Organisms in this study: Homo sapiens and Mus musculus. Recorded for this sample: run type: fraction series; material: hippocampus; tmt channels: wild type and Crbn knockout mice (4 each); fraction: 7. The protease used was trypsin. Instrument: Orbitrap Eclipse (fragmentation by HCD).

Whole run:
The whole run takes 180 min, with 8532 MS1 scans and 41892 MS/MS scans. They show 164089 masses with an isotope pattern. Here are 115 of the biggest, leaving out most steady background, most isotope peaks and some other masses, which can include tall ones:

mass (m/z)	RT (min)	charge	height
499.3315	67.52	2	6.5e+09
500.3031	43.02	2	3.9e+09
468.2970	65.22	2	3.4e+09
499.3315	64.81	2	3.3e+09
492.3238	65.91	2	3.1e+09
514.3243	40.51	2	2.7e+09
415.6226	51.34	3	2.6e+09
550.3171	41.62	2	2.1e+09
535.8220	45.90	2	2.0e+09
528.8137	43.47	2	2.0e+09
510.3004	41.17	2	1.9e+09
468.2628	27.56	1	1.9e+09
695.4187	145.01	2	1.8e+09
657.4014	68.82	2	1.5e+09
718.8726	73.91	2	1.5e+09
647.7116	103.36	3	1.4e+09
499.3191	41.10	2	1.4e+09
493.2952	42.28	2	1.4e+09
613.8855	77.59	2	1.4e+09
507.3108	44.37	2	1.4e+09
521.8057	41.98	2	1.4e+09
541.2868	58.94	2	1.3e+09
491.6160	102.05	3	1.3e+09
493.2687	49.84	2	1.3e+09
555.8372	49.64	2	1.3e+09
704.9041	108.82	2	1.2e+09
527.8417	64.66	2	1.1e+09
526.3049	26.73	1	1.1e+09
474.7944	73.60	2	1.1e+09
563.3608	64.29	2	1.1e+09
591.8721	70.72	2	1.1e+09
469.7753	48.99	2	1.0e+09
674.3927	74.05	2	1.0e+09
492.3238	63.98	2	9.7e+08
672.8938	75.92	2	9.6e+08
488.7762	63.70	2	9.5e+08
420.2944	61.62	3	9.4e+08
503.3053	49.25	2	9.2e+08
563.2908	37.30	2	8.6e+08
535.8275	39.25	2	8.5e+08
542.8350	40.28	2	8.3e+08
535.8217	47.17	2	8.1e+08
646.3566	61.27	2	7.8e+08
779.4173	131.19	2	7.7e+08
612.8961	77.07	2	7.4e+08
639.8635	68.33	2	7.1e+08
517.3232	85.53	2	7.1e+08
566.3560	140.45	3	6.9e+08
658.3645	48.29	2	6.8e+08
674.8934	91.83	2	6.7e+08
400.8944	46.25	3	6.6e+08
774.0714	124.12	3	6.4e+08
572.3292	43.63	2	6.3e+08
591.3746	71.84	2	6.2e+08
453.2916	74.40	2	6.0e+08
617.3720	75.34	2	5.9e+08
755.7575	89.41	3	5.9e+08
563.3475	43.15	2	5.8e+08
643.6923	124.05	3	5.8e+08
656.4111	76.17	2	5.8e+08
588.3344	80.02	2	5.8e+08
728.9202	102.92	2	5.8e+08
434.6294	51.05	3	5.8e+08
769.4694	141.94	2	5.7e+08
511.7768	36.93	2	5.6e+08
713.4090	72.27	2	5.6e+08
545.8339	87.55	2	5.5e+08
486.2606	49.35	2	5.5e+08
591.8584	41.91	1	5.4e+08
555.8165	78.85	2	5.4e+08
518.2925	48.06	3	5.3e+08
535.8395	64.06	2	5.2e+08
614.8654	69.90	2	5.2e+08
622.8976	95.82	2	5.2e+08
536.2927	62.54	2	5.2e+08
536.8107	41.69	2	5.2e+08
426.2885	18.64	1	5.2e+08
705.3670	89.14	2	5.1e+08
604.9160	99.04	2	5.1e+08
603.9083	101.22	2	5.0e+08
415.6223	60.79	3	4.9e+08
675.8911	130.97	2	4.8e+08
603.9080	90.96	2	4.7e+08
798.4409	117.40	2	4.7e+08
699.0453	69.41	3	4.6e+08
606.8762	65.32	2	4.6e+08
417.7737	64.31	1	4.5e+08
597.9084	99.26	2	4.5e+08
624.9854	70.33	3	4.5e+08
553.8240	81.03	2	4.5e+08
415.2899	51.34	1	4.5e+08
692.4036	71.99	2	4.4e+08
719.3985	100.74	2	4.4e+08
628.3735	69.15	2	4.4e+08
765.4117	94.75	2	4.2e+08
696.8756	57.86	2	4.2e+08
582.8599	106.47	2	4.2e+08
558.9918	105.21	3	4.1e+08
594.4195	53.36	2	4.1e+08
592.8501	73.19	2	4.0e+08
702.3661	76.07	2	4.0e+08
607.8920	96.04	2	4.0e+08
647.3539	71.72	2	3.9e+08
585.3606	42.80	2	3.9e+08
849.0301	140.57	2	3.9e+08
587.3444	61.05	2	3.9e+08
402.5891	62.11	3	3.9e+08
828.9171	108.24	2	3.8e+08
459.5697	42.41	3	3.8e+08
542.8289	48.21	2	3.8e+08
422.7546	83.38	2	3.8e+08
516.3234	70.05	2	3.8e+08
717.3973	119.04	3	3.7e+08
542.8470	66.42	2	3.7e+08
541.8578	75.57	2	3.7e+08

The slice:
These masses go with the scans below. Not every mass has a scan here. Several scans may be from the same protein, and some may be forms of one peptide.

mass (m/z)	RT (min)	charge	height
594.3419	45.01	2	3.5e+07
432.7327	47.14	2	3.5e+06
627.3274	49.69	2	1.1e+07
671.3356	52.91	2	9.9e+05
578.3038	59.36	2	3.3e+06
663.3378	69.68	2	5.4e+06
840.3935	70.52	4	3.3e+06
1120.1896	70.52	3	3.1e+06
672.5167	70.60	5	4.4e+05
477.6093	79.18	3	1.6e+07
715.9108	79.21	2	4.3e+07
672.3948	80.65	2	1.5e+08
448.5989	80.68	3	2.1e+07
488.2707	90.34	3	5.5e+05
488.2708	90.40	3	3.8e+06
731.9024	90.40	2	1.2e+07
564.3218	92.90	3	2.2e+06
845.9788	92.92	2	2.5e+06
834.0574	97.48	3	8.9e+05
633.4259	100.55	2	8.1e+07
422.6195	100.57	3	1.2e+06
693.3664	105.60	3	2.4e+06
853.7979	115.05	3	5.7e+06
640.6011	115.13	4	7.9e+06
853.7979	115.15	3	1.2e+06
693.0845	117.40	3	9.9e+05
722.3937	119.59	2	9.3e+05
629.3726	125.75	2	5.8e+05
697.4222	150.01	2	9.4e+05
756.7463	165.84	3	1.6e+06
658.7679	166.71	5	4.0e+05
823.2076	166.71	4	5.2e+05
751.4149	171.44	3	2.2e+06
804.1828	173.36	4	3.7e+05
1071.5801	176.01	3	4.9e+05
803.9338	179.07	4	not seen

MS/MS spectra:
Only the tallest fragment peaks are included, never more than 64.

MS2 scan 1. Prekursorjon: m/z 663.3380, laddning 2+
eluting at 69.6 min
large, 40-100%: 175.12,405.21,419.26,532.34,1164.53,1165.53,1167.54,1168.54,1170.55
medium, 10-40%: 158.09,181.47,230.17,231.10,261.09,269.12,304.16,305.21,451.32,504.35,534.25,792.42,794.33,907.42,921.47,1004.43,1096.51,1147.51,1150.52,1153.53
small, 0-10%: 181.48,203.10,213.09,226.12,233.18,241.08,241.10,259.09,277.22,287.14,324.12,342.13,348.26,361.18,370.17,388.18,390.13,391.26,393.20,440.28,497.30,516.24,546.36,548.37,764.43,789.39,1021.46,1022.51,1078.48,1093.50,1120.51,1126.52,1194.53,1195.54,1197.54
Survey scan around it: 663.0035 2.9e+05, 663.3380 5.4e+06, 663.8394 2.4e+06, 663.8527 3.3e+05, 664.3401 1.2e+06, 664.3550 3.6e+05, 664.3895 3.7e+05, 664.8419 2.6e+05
First choice: [TMTpro]-NIMEETER
How sure: secure
Competing matches: none close
Peak assignments: y1-NH3 158.09; y1 175.12; y2-NH3 287.14; y2 304.16; whole tag 305.21; y3-NH3 388.18; internal MEE 390.13; a1 391.26; y3 405.21; b1 419.26; a2 504.35; y4-H2O 516.24; b2 532.34; y4 534.25; a4 764.43; b4 792.42; y6 794.33; y7 907.42; b5 921.47; b6 1022.51

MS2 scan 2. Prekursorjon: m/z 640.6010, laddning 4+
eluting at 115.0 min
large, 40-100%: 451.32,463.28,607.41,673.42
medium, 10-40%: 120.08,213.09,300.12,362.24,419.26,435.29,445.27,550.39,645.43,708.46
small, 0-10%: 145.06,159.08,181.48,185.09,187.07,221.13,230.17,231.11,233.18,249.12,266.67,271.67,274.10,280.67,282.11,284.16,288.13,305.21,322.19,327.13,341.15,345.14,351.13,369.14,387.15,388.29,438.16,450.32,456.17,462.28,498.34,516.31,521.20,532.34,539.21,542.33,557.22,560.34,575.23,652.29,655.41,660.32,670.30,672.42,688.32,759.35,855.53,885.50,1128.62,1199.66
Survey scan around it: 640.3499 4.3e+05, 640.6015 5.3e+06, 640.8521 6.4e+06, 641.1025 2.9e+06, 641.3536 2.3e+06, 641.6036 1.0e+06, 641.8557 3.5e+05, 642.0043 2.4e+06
First choice: [TMTpro]-GTPIPDSSSTLASGEFTGVK[TMTpro]
How sure: secure
Competing matches: none close
Peak assignments: immonium F 120.08; internal SG 145.06; internal AS 159.08; internal PD-CO 185.09; internal GE 187.07; internal PD 213.09; internal FT-CO 221.13; internal FT-H2O 231.11; internal FT 249.12; internal SGE 274.10; internal PDS-H2O 282.11; internal PDS 300.12; whole tag 305.21; internal ASGE 345.14; b1 362.24; internal PDSS 387.15; y5-H2O++ 419.26; a2 435.29; b2-H2O 445.27; y1 451.32; b2 463.28; a3 532.34; b3-H2O 542.33; y2 550.39; b3 560.34; internal PDSSST 575.23; y3 607.41; a4 645.43; b4-H2O 655.41; b4 673.42; y4 708.46; y5 855.53; b6 885.50; y8 1128.62; y9 1199.66

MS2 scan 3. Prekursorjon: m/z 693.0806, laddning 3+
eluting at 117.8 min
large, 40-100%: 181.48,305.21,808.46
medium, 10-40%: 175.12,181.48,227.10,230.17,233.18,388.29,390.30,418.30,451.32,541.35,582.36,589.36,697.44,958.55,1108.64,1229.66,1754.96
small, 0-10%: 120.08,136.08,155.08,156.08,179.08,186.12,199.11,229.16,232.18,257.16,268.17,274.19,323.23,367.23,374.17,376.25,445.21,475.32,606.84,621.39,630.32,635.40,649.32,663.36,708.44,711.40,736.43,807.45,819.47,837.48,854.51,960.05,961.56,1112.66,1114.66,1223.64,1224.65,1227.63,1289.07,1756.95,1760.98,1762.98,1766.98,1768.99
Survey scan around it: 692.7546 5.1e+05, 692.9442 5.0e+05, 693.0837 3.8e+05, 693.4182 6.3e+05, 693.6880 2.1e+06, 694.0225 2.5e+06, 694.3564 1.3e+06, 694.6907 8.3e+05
First choice: [TMTpro]-LGNFTK[TMTpro]PEMK[TMTpro]
How sure: secure
Competing matches: none close
Peak assignments: immonium F 120.08; whole tag 305.21; a1 390.30; b1 418.30; y1 451.32; b2 475.32; y2 582.36; b3 589.36; b6++ 635.40; a4 708.44; y3 711.40; b4 736.43; y4 808.46; b5-H2O 819.47; b5 837.48

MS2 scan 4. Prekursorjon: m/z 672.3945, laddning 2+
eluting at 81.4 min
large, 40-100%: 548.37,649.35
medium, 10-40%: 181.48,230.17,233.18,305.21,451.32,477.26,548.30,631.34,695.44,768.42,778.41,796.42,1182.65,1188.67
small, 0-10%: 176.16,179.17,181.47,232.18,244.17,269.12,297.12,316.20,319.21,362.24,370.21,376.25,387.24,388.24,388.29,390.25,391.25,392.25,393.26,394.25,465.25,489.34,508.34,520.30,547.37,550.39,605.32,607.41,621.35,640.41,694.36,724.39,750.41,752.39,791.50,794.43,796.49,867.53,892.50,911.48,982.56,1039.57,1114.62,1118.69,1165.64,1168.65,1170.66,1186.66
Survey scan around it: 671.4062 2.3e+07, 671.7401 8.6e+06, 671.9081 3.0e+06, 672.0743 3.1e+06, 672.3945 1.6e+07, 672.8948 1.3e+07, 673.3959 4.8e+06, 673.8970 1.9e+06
First choice: [TMTpro]-GDATFPK[TMTpro]
How sure: secure
Competing matches: none close
Peak assignments: whole tag 305.21; b1 362.24; y1 451.32; b2 477.26; a3 520.30; b3 548.30; y2 548.37; a4 621.35; b4-H2O 631.34; b4 649.35; y3 695.44; a5 768.42; b5-H2O 778.41; b5 796.42; y4 796.49; y5 867.53; y6 982.56

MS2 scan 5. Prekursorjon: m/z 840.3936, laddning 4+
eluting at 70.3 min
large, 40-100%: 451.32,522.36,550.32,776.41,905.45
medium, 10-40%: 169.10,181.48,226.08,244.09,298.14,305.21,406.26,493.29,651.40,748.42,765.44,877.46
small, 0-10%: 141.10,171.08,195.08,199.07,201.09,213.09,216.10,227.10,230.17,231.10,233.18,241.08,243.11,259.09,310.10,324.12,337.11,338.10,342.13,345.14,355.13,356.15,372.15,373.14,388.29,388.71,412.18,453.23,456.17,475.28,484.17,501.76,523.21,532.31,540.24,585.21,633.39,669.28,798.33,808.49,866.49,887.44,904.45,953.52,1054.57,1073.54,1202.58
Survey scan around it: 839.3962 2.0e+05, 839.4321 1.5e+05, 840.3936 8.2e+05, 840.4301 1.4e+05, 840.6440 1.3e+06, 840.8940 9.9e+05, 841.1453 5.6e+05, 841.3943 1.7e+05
First choice: [TMTpro]-TSGPEEPAENQEETENEETSTNEAK[TMTpro]
How sure: secure
Competing matches: none close
Peak assignments: internal PA-CO 141.10; internal PA 169.10; internal AE 201.09; internal ET-H2O 213.09; internal TN 216.10; internal EN-H2O 226.08; internal PE 227.10; internal ET 231.10; internal EE-H2O 241.08; internal NQ 243.11; internal EN 244.09; internal EE 259.09; internal EPA 298.14; whole tag 305.21; internal TEN 345.14; internal ENE-H2O 355.13; internal PEE 356.15; internal ENQ 372.15; internal ENE 373.14; b1 406.26; internal PAEN 412.18; y1 451.32; b2-H2O 475.28; b2 493.29; y2 522.36; b3-H2O 532.31; internal PAENQ 540.24; b3 550.32; y3-H2O 633.39; y3 651.40; internal PAENQE 669.28; y4-NH3 748.42; y4 765.44; b5 776.41; y5 866.49; a6 877.46; b6-H2O 887.44; b6 905.45; y6 953.52; y7 1054.57; b8 1073.54; b9 1202.58

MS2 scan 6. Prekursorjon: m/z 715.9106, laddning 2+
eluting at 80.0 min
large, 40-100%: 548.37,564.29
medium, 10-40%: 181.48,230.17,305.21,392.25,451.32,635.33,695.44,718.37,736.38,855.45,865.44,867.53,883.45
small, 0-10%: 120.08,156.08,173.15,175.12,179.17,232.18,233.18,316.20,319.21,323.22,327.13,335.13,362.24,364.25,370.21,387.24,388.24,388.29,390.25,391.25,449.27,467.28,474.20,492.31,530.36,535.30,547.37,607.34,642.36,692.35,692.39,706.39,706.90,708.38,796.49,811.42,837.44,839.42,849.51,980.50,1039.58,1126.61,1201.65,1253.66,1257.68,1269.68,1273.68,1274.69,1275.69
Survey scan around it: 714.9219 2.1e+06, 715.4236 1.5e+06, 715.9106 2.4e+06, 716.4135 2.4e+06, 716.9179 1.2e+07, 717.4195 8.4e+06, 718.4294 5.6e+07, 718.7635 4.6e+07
Relative to scan 4, this peptide measures about 87.03 Da heavier. Shared peaks include scan 4's y1, y2, y3, y4 and y5. Shifted by that mass: that scan's b1 to 449.27 (b2 here), b2 to 564.29 (b3 here), b3 to 635.33 (b4 here), b4 to 736.38 (b5 here), b5 to 883.45 (b6 here).
First choice: [TMTpro]-SGDATFPK[TMTpro]
How sure: secure
Competing matches: none close
Peak assignments: immonium F 120.08; whole tag 305.21; a1 364.25; b1 392.25; b2 449.27; y1 451.32; y2-H2O 530.36; y2 548.37; b3 564.29; a4 607.34; b4 635.33; y3 695.44; parent-H2O++ 706.90; a5 708.38; b5-H2O 718.37; b5 736.38; y4 796.49; y5-H2O 849.51; a6 855.45; b6-H2O 865.44; y5 867.53; b6 883.45; b7 980.50; y7 1039.58

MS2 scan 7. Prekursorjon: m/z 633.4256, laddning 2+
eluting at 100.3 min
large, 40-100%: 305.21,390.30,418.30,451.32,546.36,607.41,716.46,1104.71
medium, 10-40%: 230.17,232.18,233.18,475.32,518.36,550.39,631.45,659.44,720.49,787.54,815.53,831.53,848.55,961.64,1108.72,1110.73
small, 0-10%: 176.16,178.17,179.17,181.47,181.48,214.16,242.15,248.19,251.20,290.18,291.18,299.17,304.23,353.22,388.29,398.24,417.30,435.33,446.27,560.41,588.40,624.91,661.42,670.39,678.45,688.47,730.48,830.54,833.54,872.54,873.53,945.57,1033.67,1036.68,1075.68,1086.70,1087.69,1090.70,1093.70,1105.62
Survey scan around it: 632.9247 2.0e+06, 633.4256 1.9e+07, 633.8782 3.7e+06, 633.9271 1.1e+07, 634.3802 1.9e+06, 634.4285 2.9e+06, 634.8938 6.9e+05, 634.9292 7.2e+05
First choice: [TMTpro]-IGALGVK[TMTpro]
How sure: secure
Competing matches: none close
Peak assignments: internal GAL 242.15; internal GALG 299.17; whole tag 305.21; a1 390.30; b1 418.30; y1 451.32; b2 475.32; a3 518.36; b3 546.36; y2 550.39; y3 607.41; parent-NH3++ 624.91; a4 631.45; b4 659.44; a5 688.47; b5 716.46; y4 720.49; a6 787.54; b6 815.53; y6-NH3 831.53; y6 848.55

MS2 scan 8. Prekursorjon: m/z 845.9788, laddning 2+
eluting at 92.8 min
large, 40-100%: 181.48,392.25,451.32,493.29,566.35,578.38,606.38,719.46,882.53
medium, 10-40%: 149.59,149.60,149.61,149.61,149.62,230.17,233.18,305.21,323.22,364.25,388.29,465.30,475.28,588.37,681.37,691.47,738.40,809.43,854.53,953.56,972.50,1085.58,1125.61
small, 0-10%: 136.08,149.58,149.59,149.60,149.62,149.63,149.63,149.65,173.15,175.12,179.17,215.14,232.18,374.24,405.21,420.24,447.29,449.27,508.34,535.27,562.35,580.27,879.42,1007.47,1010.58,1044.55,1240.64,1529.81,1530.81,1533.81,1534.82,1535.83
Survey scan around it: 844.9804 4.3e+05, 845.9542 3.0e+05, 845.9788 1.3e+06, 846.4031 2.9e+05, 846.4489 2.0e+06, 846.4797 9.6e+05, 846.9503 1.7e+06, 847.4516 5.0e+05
First choice: [TMTpro]-STILYAGN[Deamidated]DK[TMTpro]
How sure: secure
Competing matches: none close
Peak assignments: immonium Y 136.08; internal TI 215.14; whole tag 305.21; a1 364.25; b1 392.25; internal LYAG 405.21; y1 451.32; a2 465.30; b2-H2O 475.28; b2 493.29; y2 566.35; a3 578.38; b3-H2O 588.37; b3 606.38; y3 681.37; a4 691.47; b4 719.46; y4 738.40; y5 809.43; a5 854.53; b5 882.53; b6 953.56; y6 972.50; b7 1010.58; y7 1085.58; b8 1125.61; b9 1240.64

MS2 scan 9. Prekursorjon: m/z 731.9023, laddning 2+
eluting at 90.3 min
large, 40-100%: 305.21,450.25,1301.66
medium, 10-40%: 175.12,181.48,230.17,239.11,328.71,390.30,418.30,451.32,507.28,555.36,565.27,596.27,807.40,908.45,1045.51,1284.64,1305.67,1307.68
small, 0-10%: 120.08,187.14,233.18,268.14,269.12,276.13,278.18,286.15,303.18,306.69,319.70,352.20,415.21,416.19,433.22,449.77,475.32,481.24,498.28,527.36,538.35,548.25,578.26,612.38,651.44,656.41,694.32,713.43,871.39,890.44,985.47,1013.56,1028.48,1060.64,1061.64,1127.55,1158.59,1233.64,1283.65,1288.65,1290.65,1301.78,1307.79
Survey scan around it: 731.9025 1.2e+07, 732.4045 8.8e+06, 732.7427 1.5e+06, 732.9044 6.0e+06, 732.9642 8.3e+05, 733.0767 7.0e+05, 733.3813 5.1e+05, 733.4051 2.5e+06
First choice: [TMTpro]-IHTLEDFQR
How sure: secure
Competing matches: none close
Peak assignments: immonium F 120.08; y1 175.12; internal HT 239.11; internal FQ 276.13; y2-NH3 286.15; y2 303.18; whole tag 305.21; internal HTL 352.20; a1 390.30; b1 418.30; y3-NH3 433.22; b5++ 449.77; y3 450.25; internal HTLE 481.24; b6-H2O++ 498.28; b6++ 507.28; a2 527.36; y4-NH3 548.25; b2 555.36; y4 565.27; b3 656.41; y5 694.32; y6 807.40; y7-H2O 890.44; y7 908.45; b6 1013.56; y8-NH3 1028.48; y8 1045.51

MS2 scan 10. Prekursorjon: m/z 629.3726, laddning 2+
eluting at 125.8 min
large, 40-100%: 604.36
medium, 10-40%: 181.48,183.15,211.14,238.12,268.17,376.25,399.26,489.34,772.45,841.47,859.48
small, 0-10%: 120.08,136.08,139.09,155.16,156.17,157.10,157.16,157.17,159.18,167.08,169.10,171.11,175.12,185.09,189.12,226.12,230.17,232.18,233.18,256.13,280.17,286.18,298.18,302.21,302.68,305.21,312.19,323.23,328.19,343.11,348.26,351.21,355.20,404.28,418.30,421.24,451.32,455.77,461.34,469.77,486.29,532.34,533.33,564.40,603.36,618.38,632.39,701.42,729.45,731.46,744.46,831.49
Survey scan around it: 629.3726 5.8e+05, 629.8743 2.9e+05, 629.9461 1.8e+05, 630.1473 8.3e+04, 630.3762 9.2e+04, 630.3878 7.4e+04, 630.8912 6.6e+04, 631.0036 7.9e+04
First choice: [TMTpro]-ALDPASPLGL
How sure: secure
Competing matches: none close
Peak assignments: internal SP-CO 157.10; internal SP-H2O 167.08; internal PA 169.10; y2-H2O 171.11; internal PL-CO 183.15; internal SP 185.09; y2 189.12; internal PL 211.14; internal PAS-H2O 238.12; internal PAS 256.13; internal PLG 268.17; internal SPL-H2O 280.17; internal SPL 298.18; y3 302.21; whole tag 305.21; a1 348.26; internal SPLG 355.20; b1 376.25; y4 399.26; a2 461.34; y5 486.29; b2 489.34; b3 604.36; b4 701.42; a5 744.46; b5 772.45; a6 831.49; b6-H2O 841.47; b6 859.48

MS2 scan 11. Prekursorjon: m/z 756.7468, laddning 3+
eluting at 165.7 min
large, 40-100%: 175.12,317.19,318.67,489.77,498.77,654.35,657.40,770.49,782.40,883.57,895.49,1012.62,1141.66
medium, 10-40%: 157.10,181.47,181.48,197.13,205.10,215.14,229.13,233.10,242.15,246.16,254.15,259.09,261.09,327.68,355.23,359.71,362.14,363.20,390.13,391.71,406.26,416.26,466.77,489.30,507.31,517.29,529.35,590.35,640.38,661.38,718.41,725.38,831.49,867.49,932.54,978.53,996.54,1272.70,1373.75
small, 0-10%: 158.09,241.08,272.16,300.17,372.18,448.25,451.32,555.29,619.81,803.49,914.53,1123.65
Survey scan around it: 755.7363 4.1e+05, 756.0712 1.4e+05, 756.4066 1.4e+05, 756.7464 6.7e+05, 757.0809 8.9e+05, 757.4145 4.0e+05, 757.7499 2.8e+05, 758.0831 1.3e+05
First choice: [TMTpro]-TTM[Oxidation]AGLTMEELIQLVAAR
How sure: secure
Competing matches: none close
Peak assignments: y1-NH3 158.09; y1 175.12; internal LT-H2O 197.13; internal TM-CO 205.10; internal LT 215.14; y2-NH3 229.13; internal TM 233.10; internal EE-H2O 241.08; internal IQ 242.15; y2 246.16; internal GLT-H2O 254.15; internal EE 259.09; internal ME 261.09; internal GLT 272.16; y3-NH3 300.17; y3 317.19; internal LIQ 355.23; internal TME 362.14; internal EEL 372.18; internal MEE 390.13; b1 406.26; y4 416.26; b2-H2O 489.30; b2 507.31; y5 529.35; b3-CH4SO 590.35; y6-NH3 640.38; b3 654.35; y6 657.40; b4-CH4SO 661.38; b5-CH4SO 718.41; b4 725.38; y7 770.49; b5 782.40; b6-CH4SO 831.49; a6 867.49; y8 883.57; b6 895.49; b7-CH4SO 932.54; b7-H2O 978.53; b7 996.54; y9 1012.62; y10-H2O 1123.65; y10 1141.66; y11 1272.70; y12 1373.75

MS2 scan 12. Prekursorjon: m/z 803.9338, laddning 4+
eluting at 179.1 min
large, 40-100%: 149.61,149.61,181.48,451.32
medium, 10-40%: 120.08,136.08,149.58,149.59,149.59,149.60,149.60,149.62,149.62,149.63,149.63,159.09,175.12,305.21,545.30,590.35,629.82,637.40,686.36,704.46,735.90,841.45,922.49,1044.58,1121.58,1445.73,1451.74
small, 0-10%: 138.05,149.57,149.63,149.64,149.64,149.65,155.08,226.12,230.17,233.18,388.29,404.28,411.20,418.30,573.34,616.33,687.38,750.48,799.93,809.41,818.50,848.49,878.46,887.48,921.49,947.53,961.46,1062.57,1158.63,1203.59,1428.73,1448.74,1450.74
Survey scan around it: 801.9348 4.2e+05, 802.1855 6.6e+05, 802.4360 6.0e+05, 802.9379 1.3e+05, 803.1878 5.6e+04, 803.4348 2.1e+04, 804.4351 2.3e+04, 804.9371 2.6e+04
First choice: [TMTpro]-LGDPAEYAHLVQTIIENPFLNGEVIR
How sure: secure
Competing matches: none close
Peak assignments: immonium F 120.08; immonium Y 136.08; y1 175.12; whole tag 305.21; b1 418.30; y5 573.34; b3 590.35; b9++ 629.82; b10++ 686.36; y6 687.38; b11++ 735.90; b12++ 799.93; b13-H2O++ 841.45; b6 887.48; y8 947.53; y9 1044.58; b8 1121.58; y10 1158.63

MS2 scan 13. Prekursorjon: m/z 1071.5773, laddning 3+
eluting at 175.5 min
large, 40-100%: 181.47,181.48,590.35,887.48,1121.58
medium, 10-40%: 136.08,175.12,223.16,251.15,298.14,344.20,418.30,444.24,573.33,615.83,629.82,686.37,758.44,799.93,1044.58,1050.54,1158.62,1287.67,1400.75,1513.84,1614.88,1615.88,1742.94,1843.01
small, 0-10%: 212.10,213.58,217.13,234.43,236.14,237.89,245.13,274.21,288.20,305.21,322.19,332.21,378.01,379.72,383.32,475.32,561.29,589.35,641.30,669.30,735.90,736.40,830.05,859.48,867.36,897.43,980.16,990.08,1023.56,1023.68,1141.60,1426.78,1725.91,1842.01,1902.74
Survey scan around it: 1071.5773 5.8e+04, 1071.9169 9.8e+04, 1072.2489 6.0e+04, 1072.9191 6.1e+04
Same neutral mass as scan 12, at another charge, but 4 min earlier. Shared peaks include scan 12's b9++, b10++, b11++, b12++, y1, y5, y9 and y10.
First choice: [TMTpro]-LGDPAEYAHLVQTIIENPFLNGEVIR
How sure: secure
Competing matches: none close
Peak assignments: immonium Y 136.08; y1 175.12; internal NP 212.10; internal PF-CO 217.13; internal HL-CO 223.16; internal PF 245.13; internal HL 251.15; y2 288.20; internal PAE 298.14; whole tag 305.21; internal AHL 322.19; b1 418.30; b2 475.32; y5 573.33; b3 590.35; b9++ 629.82; internal PAEYAH 669.30; b10++ 686.37; b11++ 735.90; b11++ isotope 736.40; b5 758.44; b12++ 799.93; a6 859.48; b6 887.48; y9 1044.58; b7 1050.54; b8 1121.58; y10-NH3 1141.60; y10 1158.62; y11 1287.67; y12 1400.75; y13 1513.84; y14 1614.88; y14 isotope 1615.88; y15-NH3 1725.91; y15 1742.94; y16 1842.01; y16 isotope 1843.01

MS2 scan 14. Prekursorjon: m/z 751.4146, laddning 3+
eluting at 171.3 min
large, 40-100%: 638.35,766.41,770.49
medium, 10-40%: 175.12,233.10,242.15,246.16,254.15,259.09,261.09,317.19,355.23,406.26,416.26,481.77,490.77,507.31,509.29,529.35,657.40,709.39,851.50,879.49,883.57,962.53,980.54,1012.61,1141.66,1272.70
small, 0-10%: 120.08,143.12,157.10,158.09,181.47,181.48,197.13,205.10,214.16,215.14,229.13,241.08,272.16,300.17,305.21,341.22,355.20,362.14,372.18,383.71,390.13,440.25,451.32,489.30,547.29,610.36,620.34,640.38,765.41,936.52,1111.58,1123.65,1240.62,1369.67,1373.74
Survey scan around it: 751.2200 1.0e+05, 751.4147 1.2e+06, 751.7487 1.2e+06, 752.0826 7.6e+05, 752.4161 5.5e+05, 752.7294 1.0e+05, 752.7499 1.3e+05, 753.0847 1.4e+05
Against scan 11, this peptide measures about 16.00 Da lighter. The peaks in common include scan 11's y5, y6, y7, y8, y9, y10, y11 and y12. Shifted by that mass: that scan's b3 to 638.35, b4 to 709.39, b5 to 766.41, b6 to 879.49, b7 to 980.54.
First choice: [TMTpro]-TTMAGLTMEELIQLVAAR
How sure: secure
Competing matches: none close
Peak assignments: y1-NH3 158.09; y1 175.12; internal LT-H2O 197.13; internal TM-CO 205.10; internal IQ-CO 214.16; internal LT 215.14; y2-NH3 229.13; internal TM 233.10; internal EE-H2O 241.08; internal IQ 242.15; y2 246.16; internal GLT-H2O 254.15; internal EE 259.09; internal ME 261.09; internal GLT 272.16; y3-NH3 300.17; whole tag 305.21; y3 317.19; internal QLV 341.22; internal LIQ 355.23; internal TME 362.14; internal EEL 372.18; internal MEE 390.13; b1 406.26; y4 416.26; b2-H2O 489.30; b2 507.31; y5 529.35; a3 610.36; b3-H2O 620.34; b3 638.35; y6-NH3 640.38; y6 657.40; b4 709.39; b5 766.41; y7 770.49; a6 851.50; b6 879.49; y8 883.57; b7-H2O 962.53; b7 980.54; y9 1012.61; b8 1111.58; y10-H2O 1123.65; y10 1141.66; b9 1240.62; y11 1272.70; b10 1369.67; y12 1373.74

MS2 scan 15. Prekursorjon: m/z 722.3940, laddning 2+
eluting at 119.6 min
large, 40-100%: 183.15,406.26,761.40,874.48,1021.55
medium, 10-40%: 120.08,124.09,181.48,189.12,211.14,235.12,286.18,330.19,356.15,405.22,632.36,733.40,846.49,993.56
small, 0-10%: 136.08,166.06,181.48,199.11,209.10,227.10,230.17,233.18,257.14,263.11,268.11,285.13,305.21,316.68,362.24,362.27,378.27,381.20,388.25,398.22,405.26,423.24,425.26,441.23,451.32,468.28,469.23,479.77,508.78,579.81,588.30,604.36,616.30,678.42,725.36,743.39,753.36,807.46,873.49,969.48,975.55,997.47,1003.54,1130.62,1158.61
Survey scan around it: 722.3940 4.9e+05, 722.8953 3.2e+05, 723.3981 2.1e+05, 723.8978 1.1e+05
First choice: [TMTpro]-TPEELFHPLG
How sure: secure
Competing matches: none close
Peak assignments: immonium F 120.08; internal PL-CO 183.15; y2 189.12; internal PE-CO 199.11; internal PL 211.14; internal PE 227.10; internal HP 235.12; internal FH-CO 257.14; internal FH 285.13; y3 286.18; whole tag 305.21; internal PEE 356.15; a1 378.27; internal LFH 398.22; y4-H2O 405.22; b1 406.26; y4 423.24; internal PEEL 469.23; b7++ 579.81; a3 604.36; internal PEELF 616.30; b3 632.36; a4 733.40; b4-H2O 743.39; internal PEELFH 753.36; b4 761.40; a5 846.49; b5 874.48; a6 993.56; b6-H2O 1003.54; b6 1021.55; a7 1130.62; b7 1158.61

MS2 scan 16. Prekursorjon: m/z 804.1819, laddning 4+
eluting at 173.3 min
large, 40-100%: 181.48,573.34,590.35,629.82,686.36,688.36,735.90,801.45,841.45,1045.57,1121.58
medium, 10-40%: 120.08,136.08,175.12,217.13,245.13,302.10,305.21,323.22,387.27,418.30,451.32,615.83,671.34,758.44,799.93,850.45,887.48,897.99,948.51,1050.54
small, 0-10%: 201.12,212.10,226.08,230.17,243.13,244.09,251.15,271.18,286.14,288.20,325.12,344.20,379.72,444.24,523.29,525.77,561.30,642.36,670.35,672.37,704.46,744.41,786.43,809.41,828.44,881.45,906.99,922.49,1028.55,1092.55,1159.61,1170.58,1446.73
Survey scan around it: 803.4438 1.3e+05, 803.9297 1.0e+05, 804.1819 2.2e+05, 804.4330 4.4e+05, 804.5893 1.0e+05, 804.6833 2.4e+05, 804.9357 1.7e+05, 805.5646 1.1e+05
Against scan 13, this peptide measures about 0.99 Da heavier. Shared peaks include that scan's b8, b9++, b10++, b11++, b12++, y1, y2 and y5. Moved by the same mass: that scan's y9 to 1045.57, y10 to 1159.61.
First choice: [TMTpro]-LGDPAEYAHLVQTIIENPFLN[Deamidated]GEVIR
How sure: secure
Competing matches: none close
Peak assignments: immonium F 120.08; immonium Y 136.08; y1 175.12; internal NP 212.10; internal PF-CO 217.13; internal EN-H2O 226.08; internal IE 243.13; internal EN 244.09; internal PF 245.13; internal HL 251.15; y2-NH3 271.18; internal LN[Deamidated]G 286.14; y2 288.20; internal N[Deamidated]GE 302.10; whole tag 305.21; y3 387.27; b1 418.30; y9++ 523.29; y5 573.34; b3 590.35; b9++ 629.82; y6-H2O 670.35; y6-NH3 671.34; b10++ 686.36; y6 688.36; b11++ 735.90; b5 758.44; b12++ 799.93; y7 801.45; b13-H2O++ 841.45; b13++ 850.45; b6 887.48; b14-H2O++ 897.99; b14++ 906.99; y8 948.51; y9 1045.57; b7 1050.54; b8 1121.58; y10 1159.61

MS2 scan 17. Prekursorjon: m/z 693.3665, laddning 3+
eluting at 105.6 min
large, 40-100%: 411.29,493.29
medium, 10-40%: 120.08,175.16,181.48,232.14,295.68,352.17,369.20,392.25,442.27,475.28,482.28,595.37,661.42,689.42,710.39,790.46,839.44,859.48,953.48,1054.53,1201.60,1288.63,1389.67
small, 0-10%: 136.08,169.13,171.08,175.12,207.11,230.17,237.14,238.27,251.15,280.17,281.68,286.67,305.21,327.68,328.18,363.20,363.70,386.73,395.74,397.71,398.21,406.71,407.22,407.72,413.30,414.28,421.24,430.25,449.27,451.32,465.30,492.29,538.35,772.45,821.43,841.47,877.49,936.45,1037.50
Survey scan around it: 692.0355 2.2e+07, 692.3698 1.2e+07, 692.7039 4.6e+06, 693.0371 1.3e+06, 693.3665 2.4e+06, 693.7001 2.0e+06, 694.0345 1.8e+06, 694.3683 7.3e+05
First choice: [TMTpro]-STPVTSFTNEDLLHGR
How sure: secure
Competing matches: none close
Peak assignments: immonium F 120.08; y1 175.12; y2 232.14; internal LH 251.15; whole tag 305.21; y3-NH3 352.17; y3 369.20; b1 392.25; a2 465.30; b2-H2O 475.28; y4 482.28; b2 493.29; y5 595.37; a4 661.42; b4 689.42; y6 710.39; b5-H2O 772.45; b5 790.46; y7-H2O 821.43; y7 839.44; b6-H2O 859.48; b6 877.49; y8-NH3 936.45; y8 953.48; y9-NH3 1037.50; y9 1054.53; y10 1201.60; y11 1288.63; y12 1389.67

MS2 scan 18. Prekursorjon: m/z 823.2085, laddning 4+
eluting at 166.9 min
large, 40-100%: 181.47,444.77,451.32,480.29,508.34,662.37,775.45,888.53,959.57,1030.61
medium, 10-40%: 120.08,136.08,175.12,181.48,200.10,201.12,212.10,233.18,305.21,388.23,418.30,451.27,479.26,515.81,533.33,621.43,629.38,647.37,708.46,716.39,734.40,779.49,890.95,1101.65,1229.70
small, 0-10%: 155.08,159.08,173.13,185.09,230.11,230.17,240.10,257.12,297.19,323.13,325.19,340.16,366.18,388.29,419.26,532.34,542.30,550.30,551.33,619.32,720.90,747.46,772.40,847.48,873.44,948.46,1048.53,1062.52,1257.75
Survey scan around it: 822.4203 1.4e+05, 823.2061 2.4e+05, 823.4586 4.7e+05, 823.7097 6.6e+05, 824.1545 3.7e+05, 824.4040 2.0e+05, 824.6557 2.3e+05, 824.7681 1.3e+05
First choice: [TMTpro]-LDEILAAAQQTISASESPGPGGLASLGK[TMTpro]
How sure: secure
Competing matches: none close
Peak assignments: internal PG 155.08; internal SA 159.08; internal IS-CO 173.13; internal SP 185.09; internal AQ 200.10; internal IS 201.12; internal GPG 212.10; internal QT 230.11; internal QQ 257.12; whole tag 305.21; internal PGGL 325.19; internal PGPGG 366.18; b1 418.30; y1 451.32; internal PGPGGL 479.26; y2 508.34; b2 533.33; y3 621.43; y11++ 629.38; b3 662.37; y4 708.46; a4 747.46; b4 775.45; y5 779.49; b5 888.53; b6 959.57; b7 1030.61; b8 1101.65; b9 1229.70; y11 1257.75

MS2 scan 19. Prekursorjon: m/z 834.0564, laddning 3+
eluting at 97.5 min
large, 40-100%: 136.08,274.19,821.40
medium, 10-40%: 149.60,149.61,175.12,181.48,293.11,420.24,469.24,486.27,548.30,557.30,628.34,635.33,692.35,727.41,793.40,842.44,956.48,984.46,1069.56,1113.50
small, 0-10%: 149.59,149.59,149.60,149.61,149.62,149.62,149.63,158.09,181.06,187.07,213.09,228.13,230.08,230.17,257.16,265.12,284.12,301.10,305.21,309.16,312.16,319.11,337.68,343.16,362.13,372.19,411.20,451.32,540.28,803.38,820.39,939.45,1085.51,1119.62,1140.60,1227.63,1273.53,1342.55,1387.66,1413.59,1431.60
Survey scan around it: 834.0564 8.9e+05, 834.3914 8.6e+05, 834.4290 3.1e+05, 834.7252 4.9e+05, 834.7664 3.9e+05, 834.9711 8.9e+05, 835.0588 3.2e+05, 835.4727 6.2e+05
First choice: [TMTpro]-DQSGEYEC[Carbamidomethyl]SALNDVAAPDVR
How sure: secure
Competing matches: none close
Peak assignments: immonium Y 136.08; y1-NH3 158.09; y1 175.12; internal GE 187.07; internal PD 213.09; internal LN 228.13; internal ND 230.08; y2-NH3 257.16; internal EY-CO 265.12; y2 274.19; internal APD 284.12; internal EY 293.11; internal C[Carbamidomethyl]SA-H2O 301.10; whole tag 305.21; internal PDV 312.16; internal C[Carbamidomethyl]SA 319.11; internal LND 343.16; y3-NH3 372.19; b1 420.24; y4-NH3 469.24; y4 486.27; y5-NH3 540.28; b2 548.30; y5 557.30; y6 628.34; b3 635.33; b4 692.35; y7 727.41; a5 793.40; b5-H2O 803.38; b5 821.40; y8 842.44; y9-NH3 939.45; y9 956.48; b6 984.46; y10 1069.56; a7 1085.51; b7 1113.50; y11 1140.60; y12 1227.63; b8 1273.53; b9-H2O 1342.55; y13 1387.66; b10-H2O 1413.59; b10 1431.60

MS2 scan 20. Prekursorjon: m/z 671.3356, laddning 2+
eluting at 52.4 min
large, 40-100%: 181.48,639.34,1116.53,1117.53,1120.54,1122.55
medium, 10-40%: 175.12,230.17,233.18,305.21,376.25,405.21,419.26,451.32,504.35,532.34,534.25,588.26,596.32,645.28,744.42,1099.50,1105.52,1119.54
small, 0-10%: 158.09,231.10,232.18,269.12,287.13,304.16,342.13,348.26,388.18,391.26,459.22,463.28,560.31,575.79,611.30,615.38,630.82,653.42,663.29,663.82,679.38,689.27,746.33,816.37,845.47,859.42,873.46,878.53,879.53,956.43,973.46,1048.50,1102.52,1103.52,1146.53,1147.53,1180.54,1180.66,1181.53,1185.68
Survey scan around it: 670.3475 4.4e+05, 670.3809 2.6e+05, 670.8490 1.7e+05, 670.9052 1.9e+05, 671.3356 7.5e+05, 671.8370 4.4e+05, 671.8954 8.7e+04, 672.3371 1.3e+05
Compared with scan 1, the neutral mass is about 16.00 Da heavier. The peaks in common include scan 1's b1, b2, y1, y2, y3 and y4.
First choice: [TMTpro]-NIM[Oxidation]EETER
How sure: secure
Competing matches: none close
Peak assignments: y1-NH3 158.09; y1 175.12; y2-NH3 287.13; y2 304.16; whole tag 305.21; y3-NH3 388.18; a1 391.26; y3 405.21; b1 419.26; a2 504.35; b2 532.34; y4 534.25; b3-CH4SO 615.38; parent-CH4SO++ 639.34; y5-H2O 645.28; y5 663.29; b3 679.38; b4-CH4SO 744.42; y6-CH4SO 746.33; y7-CH4SO 859.42; b5-CH4SO 873.46

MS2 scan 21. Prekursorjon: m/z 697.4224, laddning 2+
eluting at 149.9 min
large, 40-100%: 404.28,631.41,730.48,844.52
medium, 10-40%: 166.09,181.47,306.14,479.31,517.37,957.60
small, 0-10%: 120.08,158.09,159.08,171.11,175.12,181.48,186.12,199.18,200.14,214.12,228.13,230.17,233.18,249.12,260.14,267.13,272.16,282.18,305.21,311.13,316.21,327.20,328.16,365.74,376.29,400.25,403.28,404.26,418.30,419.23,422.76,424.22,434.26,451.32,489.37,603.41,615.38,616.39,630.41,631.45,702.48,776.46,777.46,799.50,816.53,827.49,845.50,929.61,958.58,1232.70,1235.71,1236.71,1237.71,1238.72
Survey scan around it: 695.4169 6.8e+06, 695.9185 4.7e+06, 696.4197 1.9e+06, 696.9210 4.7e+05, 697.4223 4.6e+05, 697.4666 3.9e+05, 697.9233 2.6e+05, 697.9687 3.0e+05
First choice: [TMTpro]-VINVNLIGTF
How sure: secure
Competing matches: none close
Peak assignments: immonium F 120.08; internal GT 159.08; y1 166.09; internal IG 171.11; internal NV-CO 186.12; internal IN-CO 200.14; internal NV 214.12; internal IN 228.13; y2-H2O 249.12; y2 267.13; internal IGT 272.16; whole tag 305.21; y3-H2O 306.14; internal INV 327.20; internal NVN 328.16; a1 376.29; b1 404.28; y4-H2O 419.23; a2 489.37; b2 517.37; a3 603.41; b3 631.41; a4 702.48; b4 730.48; a5 816.53; b5-NH3 827.49; b5 844.52; a6 929.61; b6 957.60

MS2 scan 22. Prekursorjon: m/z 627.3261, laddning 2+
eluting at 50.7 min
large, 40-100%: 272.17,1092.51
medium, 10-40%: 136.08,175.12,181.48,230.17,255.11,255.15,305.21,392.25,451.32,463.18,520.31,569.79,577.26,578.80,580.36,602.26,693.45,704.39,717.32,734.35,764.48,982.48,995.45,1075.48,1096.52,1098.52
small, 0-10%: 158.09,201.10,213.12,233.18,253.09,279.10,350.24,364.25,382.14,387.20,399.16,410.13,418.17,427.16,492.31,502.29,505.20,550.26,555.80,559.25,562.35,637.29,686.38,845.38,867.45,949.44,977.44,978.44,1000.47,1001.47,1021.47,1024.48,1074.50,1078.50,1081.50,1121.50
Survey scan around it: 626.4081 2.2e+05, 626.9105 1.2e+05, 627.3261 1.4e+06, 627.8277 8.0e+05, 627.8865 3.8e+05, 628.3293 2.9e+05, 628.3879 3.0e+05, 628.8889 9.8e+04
First choice: [TMTpro]-SQPSYDRP
How sure: secure
Competing matches: none close
Peak assignments: immonium Y 136.08; y2-NH3 255.15; y2 272.17; whole tag 305.21; a1 364.25; y3 387.20; b1 392.25; internal PSYD 463.18; a2 492.31; b2-H2O 502.29; b2 520.31; y4 550.26; b7++ 569.79; y5 637.29; b4-H2O 686.38; b4 704.39; y6-NH3 717.32; y6 734.35; y7-NH3 845.38; b5 867.45; b6 982.48

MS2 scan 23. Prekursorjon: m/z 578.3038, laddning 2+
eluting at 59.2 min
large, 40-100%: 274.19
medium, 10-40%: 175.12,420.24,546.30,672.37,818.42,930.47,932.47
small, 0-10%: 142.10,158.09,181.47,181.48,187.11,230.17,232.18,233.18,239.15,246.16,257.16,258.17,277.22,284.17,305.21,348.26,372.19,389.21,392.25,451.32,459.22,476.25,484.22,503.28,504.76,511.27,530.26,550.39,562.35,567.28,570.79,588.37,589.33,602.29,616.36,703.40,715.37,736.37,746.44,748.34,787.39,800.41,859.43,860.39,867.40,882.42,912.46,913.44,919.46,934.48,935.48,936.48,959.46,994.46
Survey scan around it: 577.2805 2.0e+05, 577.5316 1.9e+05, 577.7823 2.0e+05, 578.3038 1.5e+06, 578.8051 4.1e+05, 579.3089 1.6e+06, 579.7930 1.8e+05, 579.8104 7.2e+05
First choice: [TMTpro]-DM[Oxidation]LSDVR
How sure: secure
Competing matches: none close
Peak assignments: y1-NH3 158.09; y1 175.12; y2-NH3 257.16; y2 274.19; whole tag 305.21; y3-NH3 372.19; y3 389.21; a1 392.25; b1 420.24; y4-NH3 459.22; y4 476.25; b2-CH4SO 503.28; parent-CH4SO++ 546.30; b2 567.28; y5 589.33; b3-CH4SO 616.36; y6-CH4SO 672.37; b4-CH4SO 703.40; y6 736.37; b5-CH4SO 818.42; b5 882.42

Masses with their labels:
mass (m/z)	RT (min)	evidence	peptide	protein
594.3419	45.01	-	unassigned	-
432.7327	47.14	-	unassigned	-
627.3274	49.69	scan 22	[TMTpro]-SQPSYDRP	Shank1
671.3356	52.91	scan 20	[TMTpro]-NIM[Oxidation]EETER	Rnf214
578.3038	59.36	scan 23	[TMTpro]-DM[Oxidation]LSDVR	Eps15l1
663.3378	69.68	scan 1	[TMTpro]-NIMEETER	Rnf214
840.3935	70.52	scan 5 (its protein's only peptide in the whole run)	[TMTpro]-TSGPEEPAENQEETENEETSTNEAK[TMTpro]	Lnpk (rests on one peptide)
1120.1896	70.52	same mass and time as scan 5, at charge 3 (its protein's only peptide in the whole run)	[TMTpro]-TSGPEEPAENQEETENEETSTNEAK[TMTpro]	Lnpk (rests on one peptide)
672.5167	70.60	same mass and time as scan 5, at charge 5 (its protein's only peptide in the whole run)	[TMTpro]-TSGPEEPAENQEETENEETSTNEAK[TMTpro]	Lnpk (rests on one peptide)
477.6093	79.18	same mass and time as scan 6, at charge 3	[TMTpro]-SGDATFPK[TMTpro]	Opcml (or a close relative)
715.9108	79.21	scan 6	[TMTpro]-SGDATFPK[TMTpro]	Opcml (or a close relative)
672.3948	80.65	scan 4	[TMTpro]-GDATFPK[TMTpro]	Opcml (or a close relative)
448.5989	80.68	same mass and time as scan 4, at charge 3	[TMTpro]-GDATFPK[TMTpro]	Opcml (or a close relative)
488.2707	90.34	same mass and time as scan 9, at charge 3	[TMTpro]-IHTLEDFQR	Hsd17b10
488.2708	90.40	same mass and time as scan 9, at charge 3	[TMTpro]-IHTLEDFQR	Hsd17b10
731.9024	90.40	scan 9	[TMTpro]-IHTLEDFQR	Hsd17b10
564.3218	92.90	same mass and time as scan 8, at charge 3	[TMTpro]-STILYAGN[Deamidated]DK[TMTpro]	Opcml (or a close relative)
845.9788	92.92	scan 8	[TMTpro]-STILYAGN[Deamidated]DK[TMTpro]	Opcml (or a close relative)
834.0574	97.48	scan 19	[TMTpro]-DQSGEYEC[Carbamidomethyl]SALNDVAAPDVR	Opcml
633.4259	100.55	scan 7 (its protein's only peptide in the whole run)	[TMTpro]-IGALGVK[TMTpro]	KIAA1755 (rests on one peptide)
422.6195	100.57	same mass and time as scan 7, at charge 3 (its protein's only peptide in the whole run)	[TMTpro]-IGALGVK[TMTpro]	KIAA1755 (rests on one peptide)
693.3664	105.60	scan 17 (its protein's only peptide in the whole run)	[TMTpro]-STPVTSFTNEDLLHGR	Cspg4 (rests on one peptide)
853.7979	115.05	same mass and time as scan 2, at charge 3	[TMTpro]-GTPIPDSSSTLASGEFTGVK[TMTpro]	Eps15l1
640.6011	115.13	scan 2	[TMTpro]-GTPIPDSSSTLASGEFTGVK[TMTpro]	Eps15l1
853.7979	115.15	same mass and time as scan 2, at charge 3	[TMTpro]-GTPIPDSSSTLASGEFTGVK[TMTpro]	Eps15l1
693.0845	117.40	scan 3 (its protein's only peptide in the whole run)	[TMTpro]-LGNFTK[TMTpro]PEMK[TMTpro]	Inpp5f (rests on one peptide)
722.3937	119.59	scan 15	[TMTpro]-TPEELFHPLG	Slc2a1
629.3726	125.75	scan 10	[TMTpro]-ALDPASPLGL	Shank1
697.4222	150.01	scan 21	[TMTpro]-VINVNLIGTF	Hsd17b10
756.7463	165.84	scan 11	[TMTpro]-TTM[Oxidation]AGLTMEELIQLVAAR	Rnf214
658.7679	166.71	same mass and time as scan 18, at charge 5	[TMTpro]-LDEILAAAQQTISASESPGPGGLASLGK[TMTpro]	Shank1
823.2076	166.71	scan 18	[TMTpro]-LDEILAAAQQTISASESPGPGGLASLGK[TMTpro]	Shank1
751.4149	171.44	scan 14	[TMTpro]-TTMAGLTMEELIQLVAAR	Rnf214
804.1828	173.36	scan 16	[TMTpro]-LGDPAEYAHLVQTIIENPFLN[Deamidated]GEVIR	Hsd17b10
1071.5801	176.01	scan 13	[TMTpro]-LGDPAEYAHLVQTIIENPFLNGEVIR	Hsd17b10
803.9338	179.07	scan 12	[TMTpro]-LGDPAEYAHLVQTIIENPFLNGEVIR	Hsd17b10

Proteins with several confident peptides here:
- Scans 1, 11, 14 and 20: 2 peptides of RING finger protein 214 (Rnf214, Q8BFU3). These scans cover residues 340-347 and 586-603 of its 668 residues.
- Scans 2 and 23: 2 peptides of Epidermal growth factor receptor substrate 15-like 1 (Eps15l1, Q60902). These scans cover residues 363-382 and 459-465 of its 907 residues.
- Scans 4, 6, 8 and 19: 4 peptides of Opioid binding protein/cell adhesion molecule-like (Opcml, G5E8G3). These scans cover residues 33-40, 72-81 and 195-214 of its 345 residues. 3 of the peptides could also come from a close relative.
- Scans 9, 12, 13, 16 and 21: 3 peptides of 3-hydroxyacyl-CoA dehydrogenase type-2 (Hsd17b10, O08756). These scans cover residues 108-126 and 227-252 of its 261 residues.
- Scans 10, 18 and 22: 3 peptides of SH3 and multiple ankyrin repeat domains protein 1 (Shank1, D3YZU1). These scans cover residues 830-857, 876-883 and 1350-1359 of its 2167 residues.